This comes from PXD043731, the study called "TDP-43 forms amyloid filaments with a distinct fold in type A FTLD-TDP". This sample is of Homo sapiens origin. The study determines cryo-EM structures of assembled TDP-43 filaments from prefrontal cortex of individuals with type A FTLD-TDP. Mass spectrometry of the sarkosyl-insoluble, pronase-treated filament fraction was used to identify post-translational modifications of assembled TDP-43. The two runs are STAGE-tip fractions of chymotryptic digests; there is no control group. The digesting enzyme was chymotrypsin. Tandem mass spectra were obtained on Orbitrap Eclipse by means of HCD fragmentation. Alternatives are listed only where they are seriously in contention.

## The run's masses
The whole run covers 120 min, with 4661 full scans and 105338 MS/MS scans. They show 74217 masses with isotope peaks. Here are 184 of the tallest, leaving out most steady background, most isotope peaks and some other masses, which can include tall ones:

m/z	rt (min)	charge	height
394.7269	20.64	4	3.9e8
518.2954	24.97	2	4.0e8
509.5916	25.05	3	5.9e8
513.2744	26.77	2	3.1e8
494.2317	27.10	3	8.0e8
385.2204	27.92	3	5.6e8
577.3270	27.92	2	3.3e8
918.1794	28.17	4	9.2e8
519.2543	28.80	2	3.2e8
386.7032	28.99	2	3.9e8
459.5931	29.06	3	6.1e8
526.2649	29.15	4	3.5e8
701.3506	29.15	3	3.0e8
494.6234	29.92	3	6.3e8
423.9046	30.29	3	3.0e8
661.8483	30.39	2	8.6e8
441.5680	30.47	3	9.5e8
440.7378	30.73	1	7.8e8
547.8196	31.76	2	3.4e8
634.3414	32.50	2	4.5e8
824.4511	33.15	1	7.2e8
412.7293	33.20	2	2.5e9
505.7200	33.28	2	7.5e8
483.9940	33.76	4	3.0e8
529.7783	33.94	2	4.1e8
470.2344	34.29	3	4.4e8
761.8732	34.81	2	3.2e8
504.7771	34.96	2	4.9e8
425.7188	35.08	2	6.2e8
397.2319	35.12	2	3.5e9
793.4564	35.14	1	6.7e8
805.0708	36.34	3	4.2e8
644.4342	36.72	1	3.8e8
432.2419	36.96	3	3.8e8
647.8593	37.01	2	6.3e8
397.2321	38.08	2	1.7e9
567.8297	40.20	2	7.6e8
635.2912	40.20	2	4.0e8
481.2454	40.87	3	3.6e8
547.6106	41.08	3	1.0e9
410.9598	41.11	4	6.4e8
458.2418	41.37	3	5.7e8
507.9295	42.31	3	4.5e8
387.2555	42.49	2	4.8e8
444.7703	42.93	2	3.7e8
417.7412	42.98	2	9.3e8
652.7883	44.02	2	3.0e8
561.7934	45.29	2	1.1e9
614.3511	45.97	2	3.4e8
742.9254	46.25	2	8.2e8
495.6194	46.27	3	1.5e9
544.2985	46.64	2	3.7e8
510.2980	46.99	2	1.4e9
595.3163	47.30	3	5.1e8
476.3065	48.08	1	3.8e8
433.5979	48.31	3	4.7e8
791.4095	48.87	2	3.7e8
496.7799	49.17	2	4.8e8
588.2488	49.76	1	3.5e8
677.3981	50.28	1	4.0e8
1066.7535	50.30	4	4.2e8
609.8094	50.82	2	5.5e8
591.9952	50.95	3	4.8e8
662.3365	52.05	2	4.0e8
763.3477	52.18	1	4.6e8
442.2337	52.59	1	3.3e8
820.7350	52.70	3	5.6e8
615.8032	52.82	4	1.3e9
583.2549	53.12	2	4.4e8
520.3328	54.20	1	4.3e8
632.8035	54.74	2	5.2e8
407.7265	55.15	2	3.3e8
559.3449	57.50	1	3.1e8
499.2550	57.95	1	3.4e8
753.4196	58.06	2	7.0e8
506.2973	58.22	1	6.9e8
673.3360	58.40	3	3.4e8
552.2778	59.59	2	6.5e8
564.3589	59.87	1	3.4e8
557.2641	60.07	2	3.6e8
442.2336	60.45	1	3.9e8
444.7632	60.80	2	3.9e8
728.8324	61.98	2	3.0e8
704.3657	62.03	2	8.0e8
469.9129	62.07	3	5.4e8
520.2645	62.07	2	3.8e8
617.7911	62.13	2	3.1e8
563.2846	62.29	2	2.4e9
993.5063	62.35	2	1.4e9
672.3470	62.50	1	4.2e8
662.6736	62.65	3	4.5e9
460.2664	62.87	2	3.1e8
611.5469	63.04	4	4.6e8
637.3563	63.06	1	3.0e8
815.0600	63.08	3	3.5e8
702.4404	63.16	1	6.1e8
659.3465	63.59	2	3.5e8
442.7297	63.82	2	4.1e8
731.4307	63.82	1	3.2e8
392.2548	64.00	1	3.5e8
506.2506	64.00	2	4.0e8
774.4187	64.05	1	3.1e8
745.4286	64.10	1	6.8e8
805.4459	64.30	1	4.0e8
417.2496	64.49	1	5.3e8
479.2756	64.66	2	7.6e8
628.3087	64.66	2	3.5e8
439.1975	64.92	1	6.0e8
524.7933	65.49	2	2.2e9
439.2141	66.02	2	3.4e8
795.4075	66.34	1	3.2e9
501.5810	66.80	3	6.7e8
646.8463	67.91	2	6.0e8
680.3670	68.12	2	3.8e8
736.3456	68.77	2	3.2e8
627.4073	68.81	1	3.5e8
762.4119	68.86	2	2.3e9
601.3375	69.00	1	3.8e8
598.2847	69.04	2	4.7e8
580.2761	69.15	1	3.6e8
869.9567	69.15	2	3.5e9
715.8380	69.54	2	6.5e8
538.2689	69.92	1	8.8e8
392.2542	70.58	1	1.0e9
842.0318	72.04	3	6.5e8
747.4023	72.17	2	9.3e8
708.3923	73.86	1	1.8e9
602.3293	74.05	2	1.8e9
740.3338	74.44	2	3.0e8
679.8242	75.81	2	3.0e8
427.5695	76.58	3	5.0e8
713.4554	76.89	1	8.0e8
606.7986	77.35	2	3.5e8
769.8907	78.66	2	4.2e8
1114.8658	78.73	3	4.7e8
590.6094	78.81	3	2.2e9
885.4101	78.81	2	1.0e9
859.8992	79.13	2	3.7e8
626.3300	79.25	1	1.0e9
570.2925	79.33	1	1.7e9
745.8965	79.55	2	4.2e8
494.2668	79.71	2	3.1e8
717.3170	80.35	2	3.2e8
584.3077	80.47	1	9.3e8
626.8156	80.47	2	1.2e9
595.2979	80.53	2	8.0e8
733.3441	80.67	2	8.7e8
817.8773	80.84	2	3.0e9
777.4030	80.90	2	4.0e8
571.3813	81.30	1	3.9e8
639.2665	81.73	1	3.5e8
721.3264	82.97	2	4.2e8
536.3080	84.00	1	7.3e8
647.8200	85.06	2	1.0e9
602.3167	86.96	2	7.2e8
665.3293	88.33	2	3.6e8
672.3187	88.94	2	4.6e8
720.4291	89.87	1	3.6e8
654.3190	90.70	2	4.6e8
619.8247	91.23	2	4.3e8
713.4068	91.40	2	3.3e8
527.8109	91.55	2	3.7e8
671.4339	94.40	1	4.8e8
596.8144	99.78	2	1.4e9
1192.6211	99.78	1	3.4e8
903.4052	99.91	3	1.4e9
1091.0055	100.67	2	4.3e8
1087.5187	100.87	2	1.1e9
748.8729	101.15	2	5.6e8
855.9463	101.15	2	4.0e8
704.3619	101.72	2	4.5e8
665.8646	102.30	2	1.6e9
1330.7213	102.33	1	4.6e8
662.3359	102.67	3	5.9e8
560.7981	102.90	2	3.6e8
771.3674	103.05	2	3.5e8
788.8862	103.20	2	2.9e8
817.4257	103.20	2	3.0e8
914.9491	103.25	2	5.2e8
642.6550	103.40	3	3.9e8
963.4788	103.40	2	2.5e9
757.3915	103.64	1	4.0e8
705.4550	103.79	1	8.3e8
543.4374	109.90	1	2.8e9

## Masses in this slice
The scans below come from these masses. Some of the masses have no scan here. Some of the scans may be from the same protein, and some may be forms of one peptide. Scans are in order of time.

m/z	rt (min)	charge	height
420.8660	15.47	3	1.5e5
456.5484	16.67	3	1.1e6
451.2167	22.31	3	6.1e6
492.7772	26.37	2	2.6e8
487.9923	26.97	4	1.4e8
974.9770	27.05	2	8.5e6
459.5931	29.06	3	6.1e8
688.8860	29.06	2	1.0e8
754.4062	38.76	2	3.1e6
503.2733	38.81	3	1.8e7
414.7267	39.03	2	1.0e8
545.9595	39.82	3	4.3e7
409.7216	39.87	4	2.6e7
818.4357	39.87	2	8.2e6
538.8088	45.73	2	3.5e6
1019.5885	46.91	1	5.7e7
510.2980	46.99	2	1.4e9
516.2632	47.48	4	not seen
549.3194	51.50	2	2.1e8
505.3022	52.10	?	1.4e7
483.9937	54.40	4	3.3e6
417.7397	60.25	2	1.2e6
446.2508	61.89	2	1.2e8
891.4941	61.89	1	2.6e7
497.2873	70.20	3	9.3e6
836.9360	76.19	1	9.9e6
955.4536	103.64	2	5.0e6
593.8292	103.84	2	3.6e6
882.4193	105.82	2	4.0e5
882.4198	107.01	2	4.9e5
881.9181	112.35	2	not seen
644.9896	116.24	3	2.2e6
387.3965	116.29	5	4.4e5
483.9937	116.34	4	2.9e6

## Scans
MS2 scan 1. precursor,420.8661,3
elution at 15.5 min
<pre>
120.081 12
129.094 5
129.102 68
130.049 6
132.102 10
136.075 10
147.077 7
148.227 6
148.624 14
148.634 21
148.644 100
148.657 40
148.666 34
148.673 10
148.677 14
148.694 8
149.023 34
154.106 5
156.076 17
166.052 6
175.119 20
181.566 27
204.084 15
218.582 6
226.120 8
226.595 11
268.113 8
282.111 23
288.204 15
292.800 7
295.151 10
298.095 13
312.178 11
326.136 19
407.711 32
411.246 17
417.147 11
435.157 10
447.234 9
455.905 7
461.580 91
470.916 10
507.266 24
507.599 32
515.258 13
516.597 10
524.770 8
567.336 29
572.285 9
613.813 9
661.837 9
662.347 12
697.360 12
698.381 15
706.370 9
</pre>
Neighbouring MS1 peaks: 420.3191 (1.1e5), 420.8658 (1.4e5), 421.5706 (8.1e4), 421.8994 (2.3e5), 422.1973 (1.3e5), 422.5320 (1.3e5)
Likeliest peptide: HC(cam)HQMGVVHR (confidence 99%)
Peak assignments:
175.12,y1
282.11,b4²⁺
295.15,y2-NH3
298.10,b2
312.18,y2
411.25,y3
417.15,b3-H2O
435.16,b3
567.34,y5
698.38,y6

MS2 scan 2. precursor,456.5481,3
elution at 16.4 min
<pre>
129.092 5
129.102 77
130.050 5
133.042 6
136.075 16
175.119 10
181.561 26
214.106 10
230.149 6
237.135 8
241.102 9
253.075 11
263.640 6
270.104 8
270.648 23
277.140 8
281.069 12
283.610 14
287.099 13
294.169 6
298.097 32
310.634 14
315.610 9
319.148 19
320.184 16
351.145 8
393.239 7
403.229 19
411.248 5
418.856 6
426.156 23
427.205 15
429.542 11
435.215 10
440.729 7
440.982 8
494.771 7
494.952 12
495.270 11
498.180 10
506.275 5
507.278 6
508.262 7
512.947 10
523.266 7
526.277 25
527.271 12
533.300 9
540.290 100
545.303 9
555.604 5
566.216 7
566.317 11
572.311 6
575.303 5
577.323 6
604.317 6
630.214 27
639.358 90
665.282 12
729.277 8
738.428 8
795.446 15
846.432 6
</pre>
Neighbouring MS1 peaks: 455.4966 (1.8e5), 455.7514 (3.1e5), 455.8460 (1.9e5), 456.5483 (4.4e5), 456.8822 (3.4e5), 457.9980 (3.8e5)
Likeliest peptide: C(cam)HQM(ox)GVVHRDL (confidence 99%)
Peak assignments:
133.04,a1
237.14,internal VH
270.10,a2
270.65,y4²⁺
287.10,b4²⁺
294.17,internal HR
298.10,b2
315.61,b5²⁺
320.18,y5²⁺
393.24,internal VHR
403.23,y3
426.16,b3
435.22,p-CH4SO³⁺
508.26,internal VHRD
523.27,y4-NH3
540.29,y4
566.22,b5-CH4SO
630.21,b5
639.36,y5
665.28,b6-CH4SO
729.28,b6
738.43,y6
795.45,y7

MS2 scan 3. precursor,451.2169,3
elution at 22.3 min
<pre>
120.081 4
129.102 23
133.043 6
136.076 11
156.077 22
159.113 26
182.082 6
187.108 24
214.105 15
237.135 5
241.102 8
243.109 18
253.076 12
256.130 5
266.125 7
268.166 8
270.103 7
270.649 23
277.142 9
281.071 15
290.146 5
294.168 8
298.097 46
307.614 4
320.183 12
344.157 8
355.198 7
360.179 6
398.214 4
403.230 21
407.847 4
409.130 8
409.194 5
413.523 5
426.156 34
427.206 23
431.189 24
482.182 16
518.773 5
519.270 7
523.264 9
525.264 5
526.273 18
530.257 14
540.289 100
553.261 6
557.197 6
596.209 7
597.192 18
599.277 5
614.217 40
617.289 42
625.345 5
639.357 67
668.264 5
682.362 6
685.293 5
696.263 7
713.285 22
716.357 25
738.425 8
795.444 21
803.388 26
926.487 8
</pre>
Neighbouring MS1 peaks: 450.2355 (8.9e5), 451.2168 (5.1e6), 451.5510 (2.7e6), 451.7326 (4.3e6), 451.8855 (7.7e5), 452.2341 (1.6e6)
Relative to scan 2, this peptide measures about 15.99 Da lighter. Shared peaks include scan 2's b3, y3, y4, y4²⁺, y5, y5²⁺, y6 and y7. Moved by the same mass, divided by the ion's charge: that scan's b5 to 614.22, b5²⁺ to 307.61, b6 to 713.29.
Likeliest peptide: C(cam)HQMGVVHRDL (confidence 99%)
Peak assignments:
133.04,a1
237.14,internal VH
266.13,internal HQ
270.10,a2
270.65,y4²⁺
294.17,internal HR
298.10,b2
307.61,b5²⁺
320.18,y5²⁺
403.23,y3
409.13,b3-NH3
409.19,internal HRD
426.16,b3
518.77,y9-H2O²⁺
519.27,y9-H2O²⁺ isotope
523.26,y4-NH3
540.29,y4
553.26,b9²⁺
557.20,b4
596.21,b5-H2O
597.19,b5-NH3
614.22,b5
639.36,y5
685.29,a6
696.26,b6-NH3
713.29,b6
738.43,y6
795.44,y7
926.49,y8

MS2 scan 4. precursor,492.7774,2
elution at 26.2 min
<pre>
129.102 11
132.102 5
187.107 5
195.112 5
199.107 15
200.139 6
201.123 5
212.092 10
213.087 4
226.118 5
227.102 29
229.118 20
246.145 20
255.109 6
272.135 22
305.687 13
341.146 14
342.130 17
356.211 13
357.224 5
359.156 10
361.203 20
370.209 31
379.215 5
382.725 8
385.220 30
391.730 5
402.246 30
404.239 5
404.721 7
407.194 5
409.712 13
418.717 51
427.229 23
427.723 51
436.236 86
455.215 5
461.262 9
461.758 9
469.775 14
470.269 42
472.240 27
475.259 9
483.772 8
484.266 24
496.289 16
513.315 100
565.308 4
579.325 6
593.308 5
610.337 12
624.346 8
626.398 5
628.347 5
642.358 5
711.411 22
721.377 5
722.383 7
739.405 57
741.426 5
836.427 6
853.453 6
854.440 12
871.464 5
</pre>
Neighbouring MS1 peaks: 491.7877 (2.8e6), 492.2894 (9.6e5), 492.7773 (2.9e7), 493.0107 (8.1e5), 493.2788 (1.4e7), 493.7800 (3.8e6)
Likeliest peptide: RDLKPENL (confidence 50%); RDLKPENI (confidence 15%); RDIKPENL (confidence 15%); RDIKPENI (confidence 15%)
Peak assignments (first sequence):
132.10,y1
199.11,internal PE-CO
227.10,internal PE
229.12,y2-NH3
246.15,y2
255.11,b2-NH3
272.14,b2
305.69,b5²⁺
341.15,internal PEN
357.22,a3
361.20,b6-H2O²⁺
370.21,b6²⁺
385.22,b3
418.72,b7-NH3²⁺
427.23,b7²⁺
455.22,y4-NH3
472.24,y4
483.77,p-H2O²⁺
484.27,p-NH3²⁺
496.29,b4-NH3
513.32,b4
711.41,a6
722.38,b6-NH3
739.41,b6
836.43,b7-NH3
853.45,b7

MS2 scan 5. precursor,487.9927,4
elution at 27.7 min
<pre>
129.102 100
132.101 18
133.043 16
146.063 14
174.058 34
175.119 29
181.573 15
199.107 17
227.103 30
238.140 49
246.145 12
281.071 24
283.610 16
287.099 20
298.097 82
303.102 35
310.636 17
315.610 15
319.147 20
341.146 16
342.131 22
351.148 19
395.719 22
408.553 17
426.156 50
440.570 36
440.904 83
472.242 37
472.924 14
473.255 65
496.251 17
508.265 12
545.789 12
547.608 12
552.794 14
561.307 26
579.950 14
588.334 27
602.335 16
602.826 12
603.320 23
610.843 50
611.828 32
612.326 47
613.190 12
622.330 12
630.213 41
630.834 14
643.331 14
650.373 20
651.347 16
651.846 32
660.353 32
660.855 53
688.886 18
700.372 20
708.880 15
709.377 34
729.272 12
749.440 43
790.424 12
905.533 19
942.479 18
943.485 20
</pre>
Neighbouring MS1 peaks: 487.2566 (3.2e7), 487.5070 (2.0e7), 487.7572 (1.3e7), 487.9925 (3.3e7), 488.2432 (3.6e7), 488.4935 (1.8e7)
Against scan 2, this peptide measures about 581.32 Da heavier. The peaks in common include that scan's b2, b3, b4²⁺, b5 and b5²⁺. Shifted by that mass, divided by the ion's charge: that scan's y4²⁺ to 561.31 (y9²⁺ here), y5²⁺ to 610.84 (y10²⁺ here).
Likeliest peptide: C(cam)HQM(ox)GVVHRDLKPENL (confidence 99%)
Peak assignments:
132.10,y1
133.04,a1
246.15,y2
287.10,b4²⁺
298.10,b2
315.61,b5²⁺
341.15,internal PEN
426.16,b3
472.24,y4
508.27,internal VHRD
552.79,y9-NH3²⁺
561.31,y9²⁺
610.84,y10²⁺
613.19,b5-NH3
630.21,b5
688.89,y12²⁺

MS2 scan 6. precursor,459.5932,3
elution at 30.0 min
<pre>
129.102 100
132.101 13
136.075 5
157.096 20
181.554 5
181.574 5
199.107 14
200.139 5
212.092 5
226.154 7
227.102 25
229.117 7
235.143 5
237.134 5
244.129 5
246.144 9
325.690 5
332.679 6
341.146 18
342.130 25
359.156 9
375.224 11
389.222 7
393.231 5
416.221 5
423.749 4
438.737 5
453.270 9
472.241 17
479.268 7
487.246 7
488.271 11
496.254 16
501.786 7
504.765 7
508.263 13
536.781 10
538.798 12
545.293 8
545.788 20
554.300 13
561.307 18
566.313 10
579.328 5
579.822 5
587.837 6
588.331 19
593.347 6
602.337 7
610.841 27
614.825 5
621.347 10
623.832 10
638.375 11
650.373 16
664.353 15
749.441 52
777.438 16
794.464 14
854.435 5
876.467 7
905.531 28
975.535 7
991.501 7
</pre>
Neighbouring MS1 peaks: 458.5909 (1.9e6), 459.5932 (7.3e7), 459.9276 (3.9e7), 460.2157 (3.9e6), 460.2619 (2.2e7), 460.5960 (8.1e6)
Relative to scan 5, this peptide measures about 572.18 Da lighter. Shared peaks include that scan's y1, y2, y4, y9²⁺ and y10²⁺.
Likeliest peptide: GVVHRDLKPENL (confidence 85%); GVVHRDLKPENI (confidence 10%)
Peak assignments (first sequence):
129.10,a2
132.10,y1
157.10,b2
199.11,internal PE-CO
226.15,internal KP
227.10,internal PE
229.12,y2-NH3
237.13,internal VH
246.14,y2
332.68,b6²⁺
341.15,internal PEN
389.22,b7²⁺
453.27,b8²⁺
472.24,y4
508.26,internal VHRD
561.31,y9²⁺
566.31,b10²⁺
610.84,y10²⁺
614.83,b11-NH3²⁺
664.35,b6
749.44,a7
777.44,b7
905.53,b8

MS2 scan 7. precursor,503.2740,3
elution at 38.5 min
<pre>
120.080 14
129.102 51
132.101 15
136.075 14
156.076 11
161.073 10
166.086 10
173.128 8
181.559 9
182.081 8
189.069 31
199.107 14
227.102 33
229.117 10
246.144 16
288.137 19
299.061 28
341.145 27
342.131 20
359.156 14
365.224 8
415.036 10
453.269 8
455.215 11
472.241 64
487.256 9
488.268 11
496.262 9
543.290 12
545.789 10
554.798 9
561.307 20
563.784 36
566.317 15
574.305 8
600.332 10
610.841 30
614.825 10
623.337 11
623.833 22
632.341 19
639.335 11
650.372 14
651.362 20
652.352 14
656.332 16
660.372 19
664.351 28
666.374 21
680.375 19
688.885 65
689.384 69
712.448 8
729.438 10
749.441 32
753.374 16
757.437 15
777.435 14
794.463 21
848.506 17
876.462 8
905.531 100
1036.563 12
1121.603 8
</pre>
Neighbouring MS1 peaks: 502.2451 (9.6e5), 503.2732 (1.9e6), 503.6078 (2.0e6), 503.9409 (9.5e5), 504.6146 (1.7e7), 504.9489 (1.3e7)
Compared with scan 6, the neutral mass is about 131.04 Da heavier. Recurring here: that scan's y1, y2, y4, y9²⁺ and y10²⁺. Shifted by that mass: scan 6's b2 to 288.14 (b3 here), b8 to 1036.56 (b9 here).
Likeliest peptide: MGVVHRDLKPENL (confidence 99%)
Peak assignments:
132.10,y1
161.07,a2
189.07,b2
229.12,y2-NH3
246.14,y2
288.14,b3
341.15,internal PEN
455.22,y4-NH3
472.24,y4
561.31,y9²⁺
600.33,y5
610.84,y10²⁺
651.36,y11-H2O²⁺
660.37,y11²⁺
688.89,y12²⁺
689.38,y12²⁺ isotope
1036.56,b9
1121.60,y9

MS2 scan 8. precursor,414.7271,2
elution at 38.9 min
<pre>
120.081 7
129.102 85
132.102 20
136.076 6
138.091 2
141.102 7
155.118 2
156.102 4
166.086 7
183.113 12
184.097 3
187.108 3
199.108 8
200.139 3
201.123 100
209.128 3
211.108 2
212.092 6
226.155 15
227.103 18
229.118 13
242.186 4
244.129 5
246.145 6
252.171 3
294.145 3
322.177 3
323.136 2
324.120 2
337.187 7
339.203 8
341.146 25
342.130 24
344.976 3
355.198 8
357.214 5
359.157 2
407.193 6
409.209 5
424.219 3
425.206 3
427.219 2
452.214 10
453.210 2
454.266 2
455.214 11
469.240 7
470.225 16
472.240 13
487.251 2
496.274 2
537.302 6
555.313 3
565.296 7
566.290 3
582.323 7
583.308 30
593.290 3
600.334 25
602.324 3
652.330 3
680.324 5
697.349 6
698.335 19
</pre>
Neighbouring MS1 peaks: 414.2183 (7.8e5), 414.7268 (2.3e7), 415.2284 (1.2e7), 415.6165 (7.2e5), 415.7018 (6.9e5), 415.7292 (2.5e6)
Likeliest peptide: DIKPENL (confidence 20%); DLKPENI (confidence 20%); DLKPENL (confidence 20%); DIKPENI (confidence 5%)
Peak assignments (first sequence):
132.10,y1
199.11,internal PE-CO
201.12,a2
211.11,b2-H2O
226.16,internal KP
227.10,internal PE
229.12,b2
242.19,internal IK
246.15,y2
323.14,internal PEN-H2O
337.19,internal KPE-H2O
339.20,b3-H2O
341.15,internal PEN
355.20,internal KPE
357.21,b3
454.27,b4
455.21,y4-NH3
469.24,internal KPEN
472.24,y4
555.31,a5
565.30,b5-H2O
582.32,y5-H2O
583.31,b5
600.33,y5
680.32,b6-NH3
697.35,b6

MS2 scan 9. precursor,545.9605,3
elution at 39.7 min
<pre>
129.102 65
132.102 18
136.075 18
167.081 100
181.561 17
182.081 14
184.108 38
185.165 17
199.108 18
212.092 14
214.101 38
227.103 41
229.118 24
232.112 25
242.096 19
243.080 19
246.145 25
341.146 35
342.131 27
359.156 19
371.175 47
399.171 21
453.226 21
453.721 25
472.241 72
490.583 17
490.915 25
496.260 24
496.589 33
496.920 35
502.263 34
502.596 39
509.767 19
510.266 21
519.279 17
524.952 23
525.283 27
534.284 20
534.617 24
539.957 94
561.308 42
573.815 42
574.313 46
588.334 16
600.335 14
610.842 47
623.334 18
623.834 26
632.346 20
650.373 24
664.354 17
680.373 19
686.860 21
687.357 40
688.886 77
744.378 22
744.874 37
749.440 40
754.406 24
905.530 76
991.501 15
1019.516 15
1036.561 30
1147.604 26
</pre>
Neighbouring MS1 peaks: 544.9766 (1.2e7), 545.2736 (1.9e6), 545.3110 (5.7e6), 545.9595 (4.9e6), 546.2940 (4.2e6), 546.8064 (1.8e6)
Compared with scan 7, this peptide measures about 128.06 Da heavier. Shared peaks include that scan's y1, y2, y4, y5, y9²⁺, y10²⁺ and y12²⁺.
Likeliest peptide: QMGVVHRDLKPENL (confidence 99%)
Peak assignments:
132.10,y1
199.11,internal PE-CO
227.10,internal PE
229.12,y2-NH3
232.11,a2
242.10,b2-H2O
243.08,b2-NH3
246.15,y2
341.15,internal PEN
399.17,b4-NH3
453.23,b8-H2O²⁺
453.72,b8-NH3²⁺
472.24,y4
509.77,b9-H2O²⁺
510.27,b9-H2O²⁺ isotope
539.96,p-H2O³⁺
561.31,y9²⁺
573.82,b10-H2O²⁺
574.31,b10-H2O²⁺ isotope
600.34,y5
610.84,y10²⁺
680.37,y12-NH3²⁺
686.86,b12-H2O²⁺
687.36,b12-NH3²⁺
688.89,y12²⁺
744.38,b13-NH3²⁺
744.87,b13-NH3²⁺ isotope
754.41,y13²⁺
1019.52,b9-NH3
1147.60,b10-NH3

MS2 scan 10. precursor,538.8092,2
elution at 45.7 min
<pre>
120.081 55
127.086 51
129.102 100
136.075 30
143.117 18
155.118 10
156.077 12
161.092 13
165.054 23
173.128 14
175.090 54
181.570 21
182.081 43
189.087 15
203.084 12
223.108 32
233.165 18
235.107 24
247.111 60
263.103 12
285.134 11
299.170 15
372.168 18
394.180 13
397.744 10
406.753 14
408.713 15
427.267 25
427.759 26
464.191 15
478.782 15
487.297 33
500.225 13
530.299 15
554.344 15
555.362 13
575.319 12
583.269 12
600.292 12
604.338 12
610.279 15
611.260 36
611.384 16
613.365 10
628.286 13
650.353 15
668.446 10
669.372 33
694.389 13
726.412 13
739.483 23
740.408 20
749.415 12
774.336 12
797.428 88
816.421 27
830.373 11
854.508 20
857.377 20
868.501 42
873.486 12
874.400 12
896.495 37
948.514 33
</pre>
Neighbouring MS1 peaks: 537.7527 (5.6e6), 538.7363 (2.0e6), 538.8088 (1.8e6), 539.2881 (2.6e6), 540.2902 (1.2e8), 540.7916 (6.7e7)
Likeliest peptide: KGAAVKLADFG (confidence 99%)
Peak assignments:
120.08,F immonium
223.11,y2
427.27,b5
427.76,b9²⁺
530.30,p-NH3²⁺
555.36,b6
650.35,y6
668.45,b7
739.48,b8
749.42,y7
854.51,b9
873.49,y9-H2O
948.51,y10

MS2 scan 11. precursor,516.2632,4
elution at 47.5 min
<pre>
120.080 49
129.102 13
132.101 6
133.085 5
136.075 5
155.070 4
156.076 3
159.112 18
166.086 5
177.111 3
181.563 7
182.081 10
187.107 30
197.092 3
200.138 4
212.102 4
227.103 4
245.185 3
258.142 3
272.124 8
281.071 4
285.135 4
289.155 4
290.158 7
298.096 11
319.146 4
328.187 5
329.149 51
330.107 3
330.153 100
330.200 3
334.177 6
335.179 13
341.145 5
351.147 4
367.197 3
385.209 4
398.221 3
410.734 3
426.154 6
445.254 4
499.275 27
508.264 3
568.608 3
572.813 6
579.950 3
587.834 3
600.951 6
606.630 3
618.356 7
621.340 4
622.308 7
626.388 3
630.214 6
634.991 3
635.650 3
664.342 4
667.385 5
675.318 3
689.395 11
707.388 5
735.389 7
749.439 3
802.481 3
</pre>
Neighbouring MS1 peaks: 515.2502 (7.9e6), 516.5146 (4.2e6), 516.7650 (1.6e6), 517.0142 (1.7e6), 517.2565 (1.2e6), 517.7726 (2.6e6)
Against scan 5, this peptide measures about 113.08 Da heavier. The peaks in common include that scan's b2, b3, b5 and y1. Moved by the same mass, divided by the ion's charge: that scan's y10²⁺ to 667.39 (y11²⁺ here).
Likeliest peptide: C(cam)HQM(ox)GVVHRDLKPENLL (confidence 90%)
Peak assignments:
132.10,y1
245.19,y2
298.10,b2
426.15,b3
445.25,y11³⁺
568.61,b14³⁺
606.63,b15³⁺
630.21,b5
667.39,y11²⁺
675.32,b11²⁺

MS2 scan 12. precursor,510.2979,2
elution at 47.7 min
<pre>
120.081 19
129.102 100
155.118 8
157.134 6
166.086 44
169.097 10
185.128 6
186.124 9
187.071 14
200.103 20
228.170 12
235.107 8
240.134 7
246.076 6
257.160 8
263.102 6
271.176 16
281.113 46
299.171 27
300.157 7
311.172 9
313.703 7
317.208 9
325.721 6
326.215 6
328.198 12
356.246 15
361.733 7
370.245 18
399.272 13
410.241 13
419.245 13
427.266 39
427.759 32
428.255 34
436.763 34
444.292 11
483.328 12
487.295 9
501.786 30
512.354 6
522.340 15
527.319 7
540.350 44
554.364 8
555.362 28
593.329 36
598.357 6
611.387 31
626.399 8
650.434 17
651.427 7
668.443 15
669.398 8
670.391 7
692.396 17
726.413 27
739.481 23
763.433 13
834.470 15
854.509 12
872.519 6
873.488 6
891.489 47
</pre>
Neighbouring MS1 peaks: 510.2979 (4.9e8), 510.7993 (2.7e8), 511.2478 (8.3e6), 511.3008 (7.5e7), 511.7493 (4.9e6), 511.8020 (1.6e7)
Relative to scan 10, this peptide measures about 57.02 Da lighter. The peaks in common include that scan's b5, b6, b7, b8, b9 and b9²⁺. Shifted by that mass: that scan's y2 to 166.09 (y1 here), y6 to 593.33 (y5 here), y7 to 692.40 (y6 here), y10 to 891.49 (y9 here).
Likeliest peptide: KGAAVKLADF (confidence 99%)
Peak assignments:
120.08,F immonium
157.13,internal LA-CO
166.09,y1
169.10,b2-NH3
185.13,internal LA
186.12,b2
187.07,internal AD
200.10,internal GAA
228.17,internal VK
240.13,b3-NH3
257.16,b3
263.10,y2-H2O
281.11,y2
299.17,internal GAAV
300.16,internal LAD
311.17,b4-NH3
325.72,b7-H2O²⁺
326.22,b7-NH3²⁺
328.20,b4
361.73,b8-NH3²⁺
370.25,b8²⁺
399.27,a5
410.24,b5-NH3
419.25,b9-NH3²⁺
427.27,b5
427.76,b9²⁺
501.79,p-NH3²⁺
555.36,b6
593.33,y5
650.43,b7-H2O
668.44,b7
692.40,y6
739.48,b8
763.43,y7
834.47,y8
854.51,b9
873.49,y9-H2O
891.49,y9

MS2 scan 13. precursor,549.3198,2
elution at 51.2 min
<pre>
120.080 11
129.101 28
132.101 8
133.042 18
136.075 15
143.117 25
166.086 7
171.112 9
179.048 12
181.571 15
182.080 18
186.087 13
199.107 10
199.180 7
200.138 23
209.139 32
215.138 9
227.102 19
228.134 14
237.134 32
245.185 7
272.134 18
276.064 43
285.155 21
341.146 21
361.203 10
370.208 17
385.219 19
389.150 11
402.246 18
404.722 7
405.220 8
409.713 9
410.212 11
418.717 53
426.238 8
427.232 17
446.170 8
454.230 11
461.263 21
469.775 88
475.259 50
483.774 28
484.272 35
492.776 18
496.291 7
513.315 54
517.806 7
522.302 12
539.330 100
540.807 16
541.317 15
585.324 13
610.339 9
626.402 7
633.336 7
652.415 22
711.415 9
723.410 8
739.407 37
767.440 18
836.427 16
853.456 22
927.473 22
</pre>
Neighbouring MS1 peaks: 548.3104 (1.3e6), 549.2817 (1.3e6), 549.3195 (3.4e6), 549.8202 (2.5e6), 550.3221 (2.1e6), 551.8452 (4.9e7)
Likeliest peptide: RDLKPENLL (confidence 45%); RDLKPENIL (confidence 15%); RDIKPENLL (confidence 15%); RDIKPENIL (confidence 15%)
Peak assignments (first sequence):
132.10,y1
245.19,y2
272.13,b2
341.15,internal PEN
361.20,b6-H2O²⁺
370.21,b6²⁺
385.22,b3
418.72,b7-NH3²⁺
427.23,b7²⁺
454.23,internal PENL
475.26,b8-NH3²⁺
483.77,b8²⁺
496.29,b4-NH3
513.32,b4
540.81,p-NH3²⁺
585.32,y5
711.42,a6
739.41,b6
836.43,b7-NH3
853.46,b7

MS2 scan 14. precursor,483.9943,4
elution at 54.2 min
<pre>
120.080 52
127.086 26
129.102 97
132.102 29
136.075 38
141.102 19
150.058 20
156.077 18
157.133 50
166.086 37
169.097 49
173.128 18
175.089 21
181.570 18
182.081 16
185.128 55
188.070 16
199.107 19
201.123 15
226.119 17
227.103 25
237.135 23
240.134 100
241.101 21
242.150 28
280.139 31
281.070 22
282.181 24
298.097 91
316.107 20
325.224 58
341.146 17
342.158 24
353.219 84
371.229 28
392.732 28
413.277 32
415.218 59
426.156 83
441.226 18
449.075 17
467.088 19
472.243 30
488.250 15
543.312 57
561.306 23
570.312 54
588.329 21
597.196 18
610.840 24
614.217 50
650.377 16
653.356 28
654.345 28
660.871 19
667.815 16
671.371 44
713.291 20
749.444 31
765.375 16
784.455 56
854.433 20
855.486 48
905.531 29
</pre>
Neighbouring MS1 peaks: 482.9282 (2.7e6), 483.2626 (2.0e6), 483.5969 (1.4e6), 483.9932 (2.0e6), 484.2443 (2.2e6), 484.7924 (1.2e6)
Against scan 5, this peptide measures about 15.99 Da lighter. Recurring here: scan 5's b2, b3, y1, y4, y9²⁺ and y10²⁺. Moved by the same mass: that scan's b5 to 614.22.
Likeliest peptide: C(cam)HQMGVVHRDLKPENL (confidence 90%)
Peak assignments:
132.10,y1
298.10,b2
426.16,b3
472.24,y4
561.31,y9²⁺
597.20,b5-NH3
610.84,y10²⁺
614.22,b5
713.29,b6

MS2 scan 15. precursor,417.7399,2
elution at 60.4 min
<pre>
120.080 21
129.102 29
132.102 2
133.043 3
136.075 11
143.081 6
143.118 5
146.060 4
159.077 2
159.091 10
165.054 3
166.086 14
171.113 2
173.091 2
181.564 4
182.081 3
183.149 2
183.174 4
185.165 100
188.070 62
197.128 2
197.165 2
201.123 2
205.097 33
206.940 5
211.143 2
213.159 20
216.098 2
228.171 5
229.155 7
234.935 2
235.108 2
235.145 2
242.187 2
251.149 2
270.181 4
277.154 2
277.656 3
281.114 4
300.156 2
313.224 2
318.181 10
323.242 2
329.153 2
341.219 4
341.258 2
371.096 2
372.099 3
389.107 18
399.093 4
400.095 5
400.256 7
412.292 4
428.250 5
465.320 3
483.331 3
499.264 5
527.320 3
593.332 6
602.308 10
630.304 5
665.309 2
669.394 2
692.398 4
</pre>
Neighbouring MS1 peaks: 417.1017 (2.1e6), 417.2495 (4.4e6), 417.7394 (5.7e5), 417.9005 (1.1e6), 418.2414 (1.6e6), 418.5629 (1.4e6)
Compared with scan 12, this peptide measures about 185.12 Da lighter. The peaks in common include that scan's y1, y2, y5 and y6. Moved by the same mass: scan 12's b4 to 143.08 (b2 here), b7 to 483.33 (b5 here), b9 to 669.39 (b7 here).
Likeliest peptide: AAVKLADF (confidence 80%)
Peak assignments:
120.08,F immonium
143.08,b2
166.09,y1
281.11,y2
465.32,b5-H2O
483.33,b5
593.33,y5
669.39,b7
692.40,y6

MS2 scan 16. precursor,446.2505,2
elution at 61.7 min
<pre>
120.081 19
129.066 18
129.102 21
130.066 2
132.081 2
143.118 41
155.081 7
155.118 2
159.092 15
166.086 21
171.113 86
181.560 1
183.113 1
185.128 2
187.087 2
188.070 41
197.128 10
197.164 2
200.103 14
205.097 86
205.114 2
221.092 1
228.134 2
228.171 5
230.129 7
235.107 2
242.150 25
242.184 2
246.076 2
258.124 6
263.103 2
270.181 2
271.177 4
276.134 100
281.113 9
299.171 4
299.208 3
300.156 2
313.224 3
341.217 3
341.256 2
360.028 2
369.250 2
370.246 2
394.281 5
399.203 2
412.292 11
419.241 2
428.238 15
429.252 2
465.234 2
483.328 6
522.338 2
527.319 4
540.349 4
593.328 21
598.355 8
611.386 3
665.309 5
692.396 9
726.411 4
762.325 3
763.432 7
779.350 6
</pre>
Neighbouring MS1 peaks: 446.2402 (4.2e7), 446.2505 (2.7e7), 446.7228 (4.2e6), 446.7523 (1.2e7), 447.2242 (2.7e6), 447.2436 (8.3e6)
Against scan 12, this peptide measures about 128.09 Da lighter. The peaks in common include scan 12's y1, y2, y5, y6 and y7. Shifted by that mass: that scan's b3 to 129.07 (b2 here), b4 to 200.10 (b3 here), b5 to 299.17 (b4 here), b7 to 540.35 (b6 here), b8 to 611.39 (b7 here).
Likeliest peptide: GAAVKLADF (confidence 99%)
Peak assignments:
120.08,F immonium
129.07,b2
166.09,y1
200.10,b3
263.10,y2-H2O
271.18,a4
281.11,y2
299.17,b4
465.23,y4
522.34,b6-H2O
540.35,b6
593.33,y5
611.39,b7
692.40,y6
726.41,b8
763.43,y7

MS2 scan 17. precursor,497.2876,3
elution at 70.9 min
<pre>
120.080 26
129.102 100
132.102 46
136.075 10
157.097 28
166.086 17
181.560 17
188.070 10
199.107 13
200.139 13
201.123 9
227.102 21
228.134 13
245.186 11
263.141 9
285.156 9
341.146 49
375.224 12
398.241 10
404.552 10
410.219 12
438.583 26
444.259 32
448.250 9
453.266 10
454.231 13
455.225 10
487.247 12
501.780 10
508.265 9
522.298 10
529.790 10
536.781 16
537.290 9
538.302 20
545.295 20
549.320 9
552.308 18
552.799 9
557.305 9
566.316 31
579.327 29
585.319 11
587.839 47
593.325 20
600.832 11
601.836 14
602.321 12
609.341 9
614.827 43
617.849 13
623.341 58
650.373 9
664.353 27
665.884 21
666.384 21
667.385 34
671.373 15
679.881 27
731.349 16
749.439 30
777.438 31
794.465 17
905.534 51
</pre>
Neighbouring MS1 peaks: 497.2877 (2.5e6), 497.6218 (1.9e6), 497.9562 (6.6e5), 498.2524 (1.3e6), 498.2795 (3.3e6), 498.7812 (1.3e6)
Compared with scan 6, the neutral mass is about 113.08 Da heavier. The peaks in common include that scan's b2, b6, b7, b8, b8²⁺, b10²⁺ and y1. Moved by the same mass, divided by the ion's charge: that scan's y4 to 585.32 (y5 here), y9²⁺ to 617.85 (y10²⁺ here), y10²⁺ to 667.39 (y11²⁺ here).
Likeliest peptide: GVVHRDLKPENLL (confidence 85%); GVVHRDLKPENIL (confidence 10%)
Peak assignments (first sequence):
129.10,a2
132.10,y1
157.10,b2
199.11,internal PE-CO
200.14,internal NL-CO
227.10,internal PE
228.13,internal NL
245.19,y2
341.15,internal PEN
444.26,b8-H2O²⁺
453.27,b8²⁺
454.23,internal PENL
508.27,internal VHRD
549.32,b5
557.31,b10-H2O²⁺
566.32,b10²⁺
585.32,y5
609.34,y10-NH3²⁺
614.83,b11-NH3²⁺
617.85,y10²⁺
623.34,b11²⁺
664.35,b6
667.39,y11²⁺
671.37,b12-NH3²⁺
679.88,b12²⁺
749.44,a7
777.44,b7
905.53,b8

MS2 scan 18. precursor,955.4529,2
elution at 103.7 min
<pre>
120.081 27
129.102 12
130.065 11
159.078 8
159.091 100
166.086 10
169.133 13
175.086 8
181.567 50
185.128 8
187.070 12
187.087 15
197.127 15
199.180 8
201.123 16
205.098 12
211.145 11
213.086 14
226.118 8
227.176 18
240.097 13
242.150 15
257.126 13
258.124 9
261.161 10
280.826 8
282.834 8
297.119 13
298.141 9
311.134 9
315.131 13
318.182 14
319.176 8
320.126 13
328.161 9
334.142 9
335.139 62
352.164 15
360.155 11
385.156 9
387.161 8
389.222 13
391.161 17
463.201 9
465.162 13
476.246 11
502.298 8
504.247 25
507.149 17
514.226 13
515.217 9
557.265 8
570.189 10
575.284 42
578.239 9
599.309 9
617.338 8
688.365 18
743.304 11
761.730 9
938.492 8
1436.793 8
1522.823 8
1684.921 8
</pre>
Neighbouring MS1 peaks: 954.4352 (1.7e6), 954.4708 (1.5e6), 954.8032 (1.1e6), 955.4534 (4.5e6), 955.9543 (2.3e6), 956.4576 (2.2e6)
Likeliest peptide: ADFGLAIEVEGEQQAWF (confidence 98%)
Peak assignments:
120.08,F immonium
159.08,a2
159.09,W immonium
166.09,y1
187.07,b2
242.15,internal GLA
297.12,internal GEQ-H2O
315.13,internal GEQ
318.18,internal FGL
320.13,internal DFG
328.16,internal QQA
334.14,b3
352.16,y2
391.16,b4
476.25,a5
504.25,b5
557.27,b6-H2O
575.28,b6
688.37,b7

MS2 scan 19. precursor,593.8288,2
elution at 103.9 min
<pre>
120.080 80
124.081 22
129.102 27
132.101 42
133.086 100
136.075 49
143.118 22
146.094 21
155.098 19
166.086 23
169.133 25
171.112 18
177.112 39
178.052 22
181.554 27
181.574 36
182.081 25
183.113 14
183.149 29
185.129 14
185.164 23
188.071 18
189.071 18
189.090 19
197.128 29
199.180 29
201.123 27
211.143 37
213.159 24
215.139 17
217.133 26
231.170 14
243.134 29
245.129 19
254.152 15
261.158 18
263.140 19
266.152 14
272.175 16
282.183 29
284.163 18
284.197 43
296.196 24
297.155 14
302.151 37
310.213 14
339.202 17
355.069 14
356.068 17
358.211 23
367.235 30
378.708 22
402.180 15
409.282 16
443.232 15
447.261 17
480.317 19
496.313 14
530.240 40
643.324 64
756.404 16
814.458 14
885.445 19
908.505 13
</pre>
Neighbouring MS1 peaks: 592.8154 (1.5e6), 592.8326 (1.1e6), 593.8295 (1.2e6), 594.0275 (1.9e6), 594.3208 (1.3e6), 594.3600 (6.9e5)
Likeliest peptide: C(cam)IQQILEAVL (confidence 90%)
Peak assignments:
132.10,y1
213.16,y2-H2O
231.17,y2
284.20,y3-H2O
402.18,b3
530.24,b4
643.32,b5
756.40,b6
885.45,b7

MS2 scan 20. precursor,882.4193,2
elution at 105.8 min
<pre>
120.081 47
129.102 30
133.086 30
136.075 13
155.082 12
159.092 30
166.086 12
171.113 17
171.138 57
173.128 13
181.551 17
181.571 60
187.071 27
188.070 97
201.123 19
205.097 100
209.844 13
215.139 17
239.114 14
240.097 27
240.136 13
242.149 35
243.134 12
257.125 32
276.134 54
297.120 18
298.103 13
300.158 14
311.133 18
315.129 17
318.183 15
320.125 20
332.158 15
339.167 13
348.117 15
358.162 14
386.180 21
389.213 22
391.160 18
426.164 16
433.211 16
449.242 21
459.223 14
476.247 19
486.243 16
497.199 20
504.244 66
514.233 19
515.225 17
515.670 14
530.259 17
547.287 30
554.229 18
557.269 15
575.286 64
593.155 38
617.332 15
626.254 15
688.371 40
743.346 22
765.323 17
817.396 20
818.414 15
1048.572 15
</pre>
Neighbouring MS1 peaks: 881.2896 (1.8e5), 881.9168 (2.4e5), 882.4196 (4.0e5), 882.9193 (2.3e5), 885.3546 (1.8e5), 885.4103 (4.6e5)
Likeliest peptide: ADFGLAIEVEGEQQAW as its M+1 isotope (confidence 99%)
Peak assignments:
120.08,F immonium
159.09,W immonium
187.07,b2
205.10,y1
242.15,internal GLA
276.13,y2
297.12,internal GEQ-H2O
315.13,internal GEQ
318.18,internal FGL
320.13,internal DFG
358.16,internal EVE
386.18,y3-H2O
391.16,b4
433.21,internal DFGL
476.25,a5
504.24,b5
515.23,y4-NH3
547.29,a6
557.27,b6-H2O
575.29,b6
688.37,b7

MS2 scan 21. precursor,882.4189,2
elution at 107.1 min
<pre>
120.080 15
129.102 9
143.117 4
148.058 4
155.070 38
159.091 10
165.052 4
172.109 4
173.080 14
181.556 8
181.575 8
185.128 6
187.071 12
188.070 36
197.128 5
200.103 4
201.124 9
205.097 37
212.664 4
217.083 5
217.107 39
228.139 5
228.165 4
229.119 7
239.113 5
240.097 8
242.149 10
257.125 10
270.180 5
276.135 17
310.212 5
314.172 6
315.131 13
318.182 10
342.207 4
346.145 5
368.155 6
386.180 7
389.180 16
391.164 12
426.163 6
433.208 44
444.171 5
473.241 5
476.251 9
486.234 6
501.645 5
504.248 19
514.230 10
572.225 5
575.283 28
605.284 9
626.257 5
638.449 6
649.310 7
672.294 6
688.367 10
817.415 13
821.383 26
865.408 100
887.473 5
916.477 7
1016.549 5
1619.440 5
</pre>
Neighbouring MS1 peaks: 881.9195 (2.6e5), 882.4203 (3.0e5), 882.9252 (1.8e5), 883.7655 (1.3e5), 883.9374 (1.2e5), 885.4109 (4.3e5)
Likeliest peptide: ADFGLAIEVEGEQQAW as its M+1 isotope (confidence 99%)
Peak assignments:
120.08,F immonium
159.09,W immonium
187.07,b2
205.10,y1
242.15,internal GLA
276.14,y2
314.17,internal AIE
315.13,internal GEQ
318.18,internal FGL
386.18,y3-H2O
391.16,b4
433.21,internal DFGL
444.17,internal EGEQ
476.25,a5
486.23,b5-H2O
504.25,b5
575.28,b6
688.37,b7
817.42,b8
916.48,b9

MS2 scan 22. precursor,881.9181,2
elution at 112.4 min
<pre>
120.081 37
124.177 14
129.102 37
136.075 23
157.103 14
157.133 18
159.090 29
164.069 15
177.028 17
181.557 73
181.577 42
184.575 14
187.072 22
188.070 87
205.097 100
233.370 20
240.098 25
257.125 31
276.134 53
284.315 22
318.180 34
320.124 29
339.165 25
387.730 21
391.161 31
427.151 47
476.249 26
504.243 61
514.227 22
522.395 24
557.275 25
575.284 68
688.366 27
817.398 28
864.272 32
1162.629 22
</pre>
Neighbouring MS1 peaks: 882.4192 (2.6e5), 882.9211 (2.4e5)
Relative to scan 18, the neutral mass is about 147.07 Da lighter. The peaks in common include that scan's b2, b4, b5, b6 and b7. Moved by the same mass: scan 18's y2 to 205.10 (y1 here).
Likeliest peptide: ADFGLAIEVEGEQQAW (confidence 99%)
Peak assignments:
120.08,F immonium
159.09,W immonium
187.07,b2
205.10,y1
276.13,y2
318.18,internal FGL
320.12,internal DFG
391.16,b4
476.25,a5
504.24,b5
557.28,b6-H2O
575.28,b6
688.37,b7
817.40,b8

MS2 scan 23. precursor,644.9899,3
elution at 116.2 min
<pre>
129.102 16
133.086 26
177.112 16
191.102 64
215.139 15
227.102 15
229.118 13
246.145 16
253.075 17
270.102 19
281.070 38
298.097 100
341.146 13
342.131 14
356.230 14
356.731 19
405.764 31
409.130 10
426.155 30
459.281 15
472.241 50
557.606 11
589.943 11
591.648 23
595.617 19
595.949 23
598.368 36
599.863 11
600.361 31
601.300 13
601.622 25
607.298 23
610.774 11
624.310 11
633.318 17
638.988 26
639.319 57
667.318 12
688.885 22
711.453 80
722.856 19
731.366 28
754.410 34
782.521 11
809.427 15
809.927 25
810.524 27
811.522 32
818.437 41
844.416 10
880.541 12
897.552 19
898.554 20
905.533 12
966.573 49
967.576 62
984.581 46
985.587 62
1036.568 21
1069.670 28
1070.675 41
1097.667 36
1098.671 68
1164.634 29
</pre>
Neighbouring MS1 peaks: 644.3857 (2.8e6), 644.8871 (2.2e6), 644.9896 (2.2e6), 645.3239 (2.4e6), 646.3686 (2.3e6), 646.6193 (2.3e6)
Same neutral mass as scan 14, at another charge, but 62 min later. Recurring here: that scan's b2, b3 and y4.
Likeliest peptide: C(cam)HQMGVVHRDLKPENL (confidence 90%)
Peak assignments:
229.12,y2-NH3
246.15,y2
270.10,a2
298.10,b2
341.15,internal PEN
409.13,b3-NH3
426.16,b3
472.24,y4
591.65,y15³⁺
610.77,b10²⁺
638.99,p-H2O³⁺
639.32,p-NH3³⁺
667.32,b11²⁺
688.89,y12²⁺
722.86,b12-NH3²⁺
731.37,b12²⁺
754.41,y13²⁺
809.43,y14-H2O²⁺
809.93,y14-NH3²⁺
818.44,y14²⁺
844.42,b14²⁺

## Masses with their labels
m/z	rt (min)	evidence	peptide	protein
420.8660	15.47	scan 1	HC(cam)HQMGVVHR	CAMK2A (or a close relative)
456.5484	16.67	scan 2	C(cam)HQM(ox)GVVHRDL	CAMK2A (or a close relative)
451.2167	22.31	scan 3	C(cam)HQMGVVHRDL	CAMK2A (or a close relative)
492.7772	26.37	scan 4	RDLKPENL (I or L uncertain)	CAMK2A (or a close relative)
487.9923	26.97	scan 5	C(cam)HQM(ox)GVVHRDLKPENL	CAMK2A (or a close relative)
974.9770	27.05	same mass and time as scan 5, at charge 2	C(cam)HQM(ox)GVVHRDLKPENL	CAMK2A (or a close relative)
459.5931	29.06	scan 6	GVVHRDLKPENL	CAMK2A (or a close relative)
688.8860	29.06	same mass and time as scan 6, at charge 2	GVVHRDLKPENL	CAMK2A (or a close relative)
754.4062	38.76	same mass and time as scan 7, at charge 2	MGVVHRDLKPENL	CAMK2A (or a close relative)
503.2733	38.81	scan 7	MGVVHRDLKPENL	CAMK2A (or a close relative)
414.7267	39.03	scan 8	DIKPENL (only a guess)	CAMK2A (or a close relative), if the peptide is right
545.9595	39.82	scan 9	QMGVVHRDLKPENL	CAMK2A (or a close relative)
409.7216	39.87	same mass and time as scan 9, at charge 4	QMGVVHRDLKPENL	CAMK2A (or a close relative)
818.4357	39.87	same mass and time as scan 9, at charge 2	QMGVVHRDLKPENL	CAMK2A (or a close relative)
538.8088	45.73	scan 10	KGAAVKLADFG	CAMK2A (or a close relative)
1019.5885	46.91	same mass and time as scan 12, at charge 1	KGAAVKLADF	CAMK2A (or a close relative)
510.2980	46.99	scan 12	KGAAVKLADF	CAMK2A (or a close relative)
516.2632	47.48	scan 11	C(cam)HQM(ox)GVVHRDLKPENLL	CAMK2A (or a close relative)
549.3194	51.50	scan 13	RDLKPENLL (I or L uncertain)	CAMK2A (or a close relative)
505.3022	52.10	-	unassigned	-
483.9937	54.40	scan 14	C(cam)HQMGVVHRDLKPENL	CAMK2A (or a close relative)
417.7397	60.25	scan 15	AAVKLADF (uncertain)	CAMK2A (or a close relative), if the peptide is right
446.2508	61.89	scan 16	GAAVKLADF	CAMK2A (or a close relative)
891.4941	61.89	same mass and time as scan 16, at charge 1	GAAVKLADF	CAMK2A (or a close relative)
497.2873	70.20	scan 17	GVVHRDLKPENLL	CAMK2A (or a close relative)
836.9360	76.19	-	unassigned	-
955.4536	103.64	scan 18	ADFGLAIEVEGEQQAWF	CAMK2A
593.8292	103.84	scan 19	C(cam)IQQILEAVL	CAMK2A (or a close relative)
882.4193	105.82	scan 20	ADFGLAIEVEGEQQAW as its M+1 isotope	CAMK2A
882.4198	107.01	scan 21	ADFGLAIEVEGEQQAW as its M+1 isotope	CAMK2A
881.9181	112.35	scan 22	ADFGLAIEVEGEQQAW	CAMK2A
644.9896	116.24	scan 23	C(cam)HQMGVVHRDLKPENL	CAMK2A (or a close relative)
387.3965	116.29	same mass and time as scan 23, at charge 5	C(cam)HQMGVVHRDLKPENL	CAMK2A (or a close relative)
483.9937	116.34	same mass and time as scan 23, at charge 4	C(cam)HQMGVVHRDLKPENL	CAMK2A (or a close relative)

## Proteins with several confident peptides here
- Scans 1, 2, 3, 4, 5, 6, 7, 9, 10, 11, 12, 13, 14, 16, 17, 18, 19, 20, 21, 22 and 23: 16 peptides of Calcium/calmodulin-dependent protein kinase type II subunit alpha (CAMK2A, Q9UQM7). These scans cover residues 115-142 and 148-171 of its 478 residues. 14 of the peptides could also come from a close relative. Scans 8 and 15 may belong here too.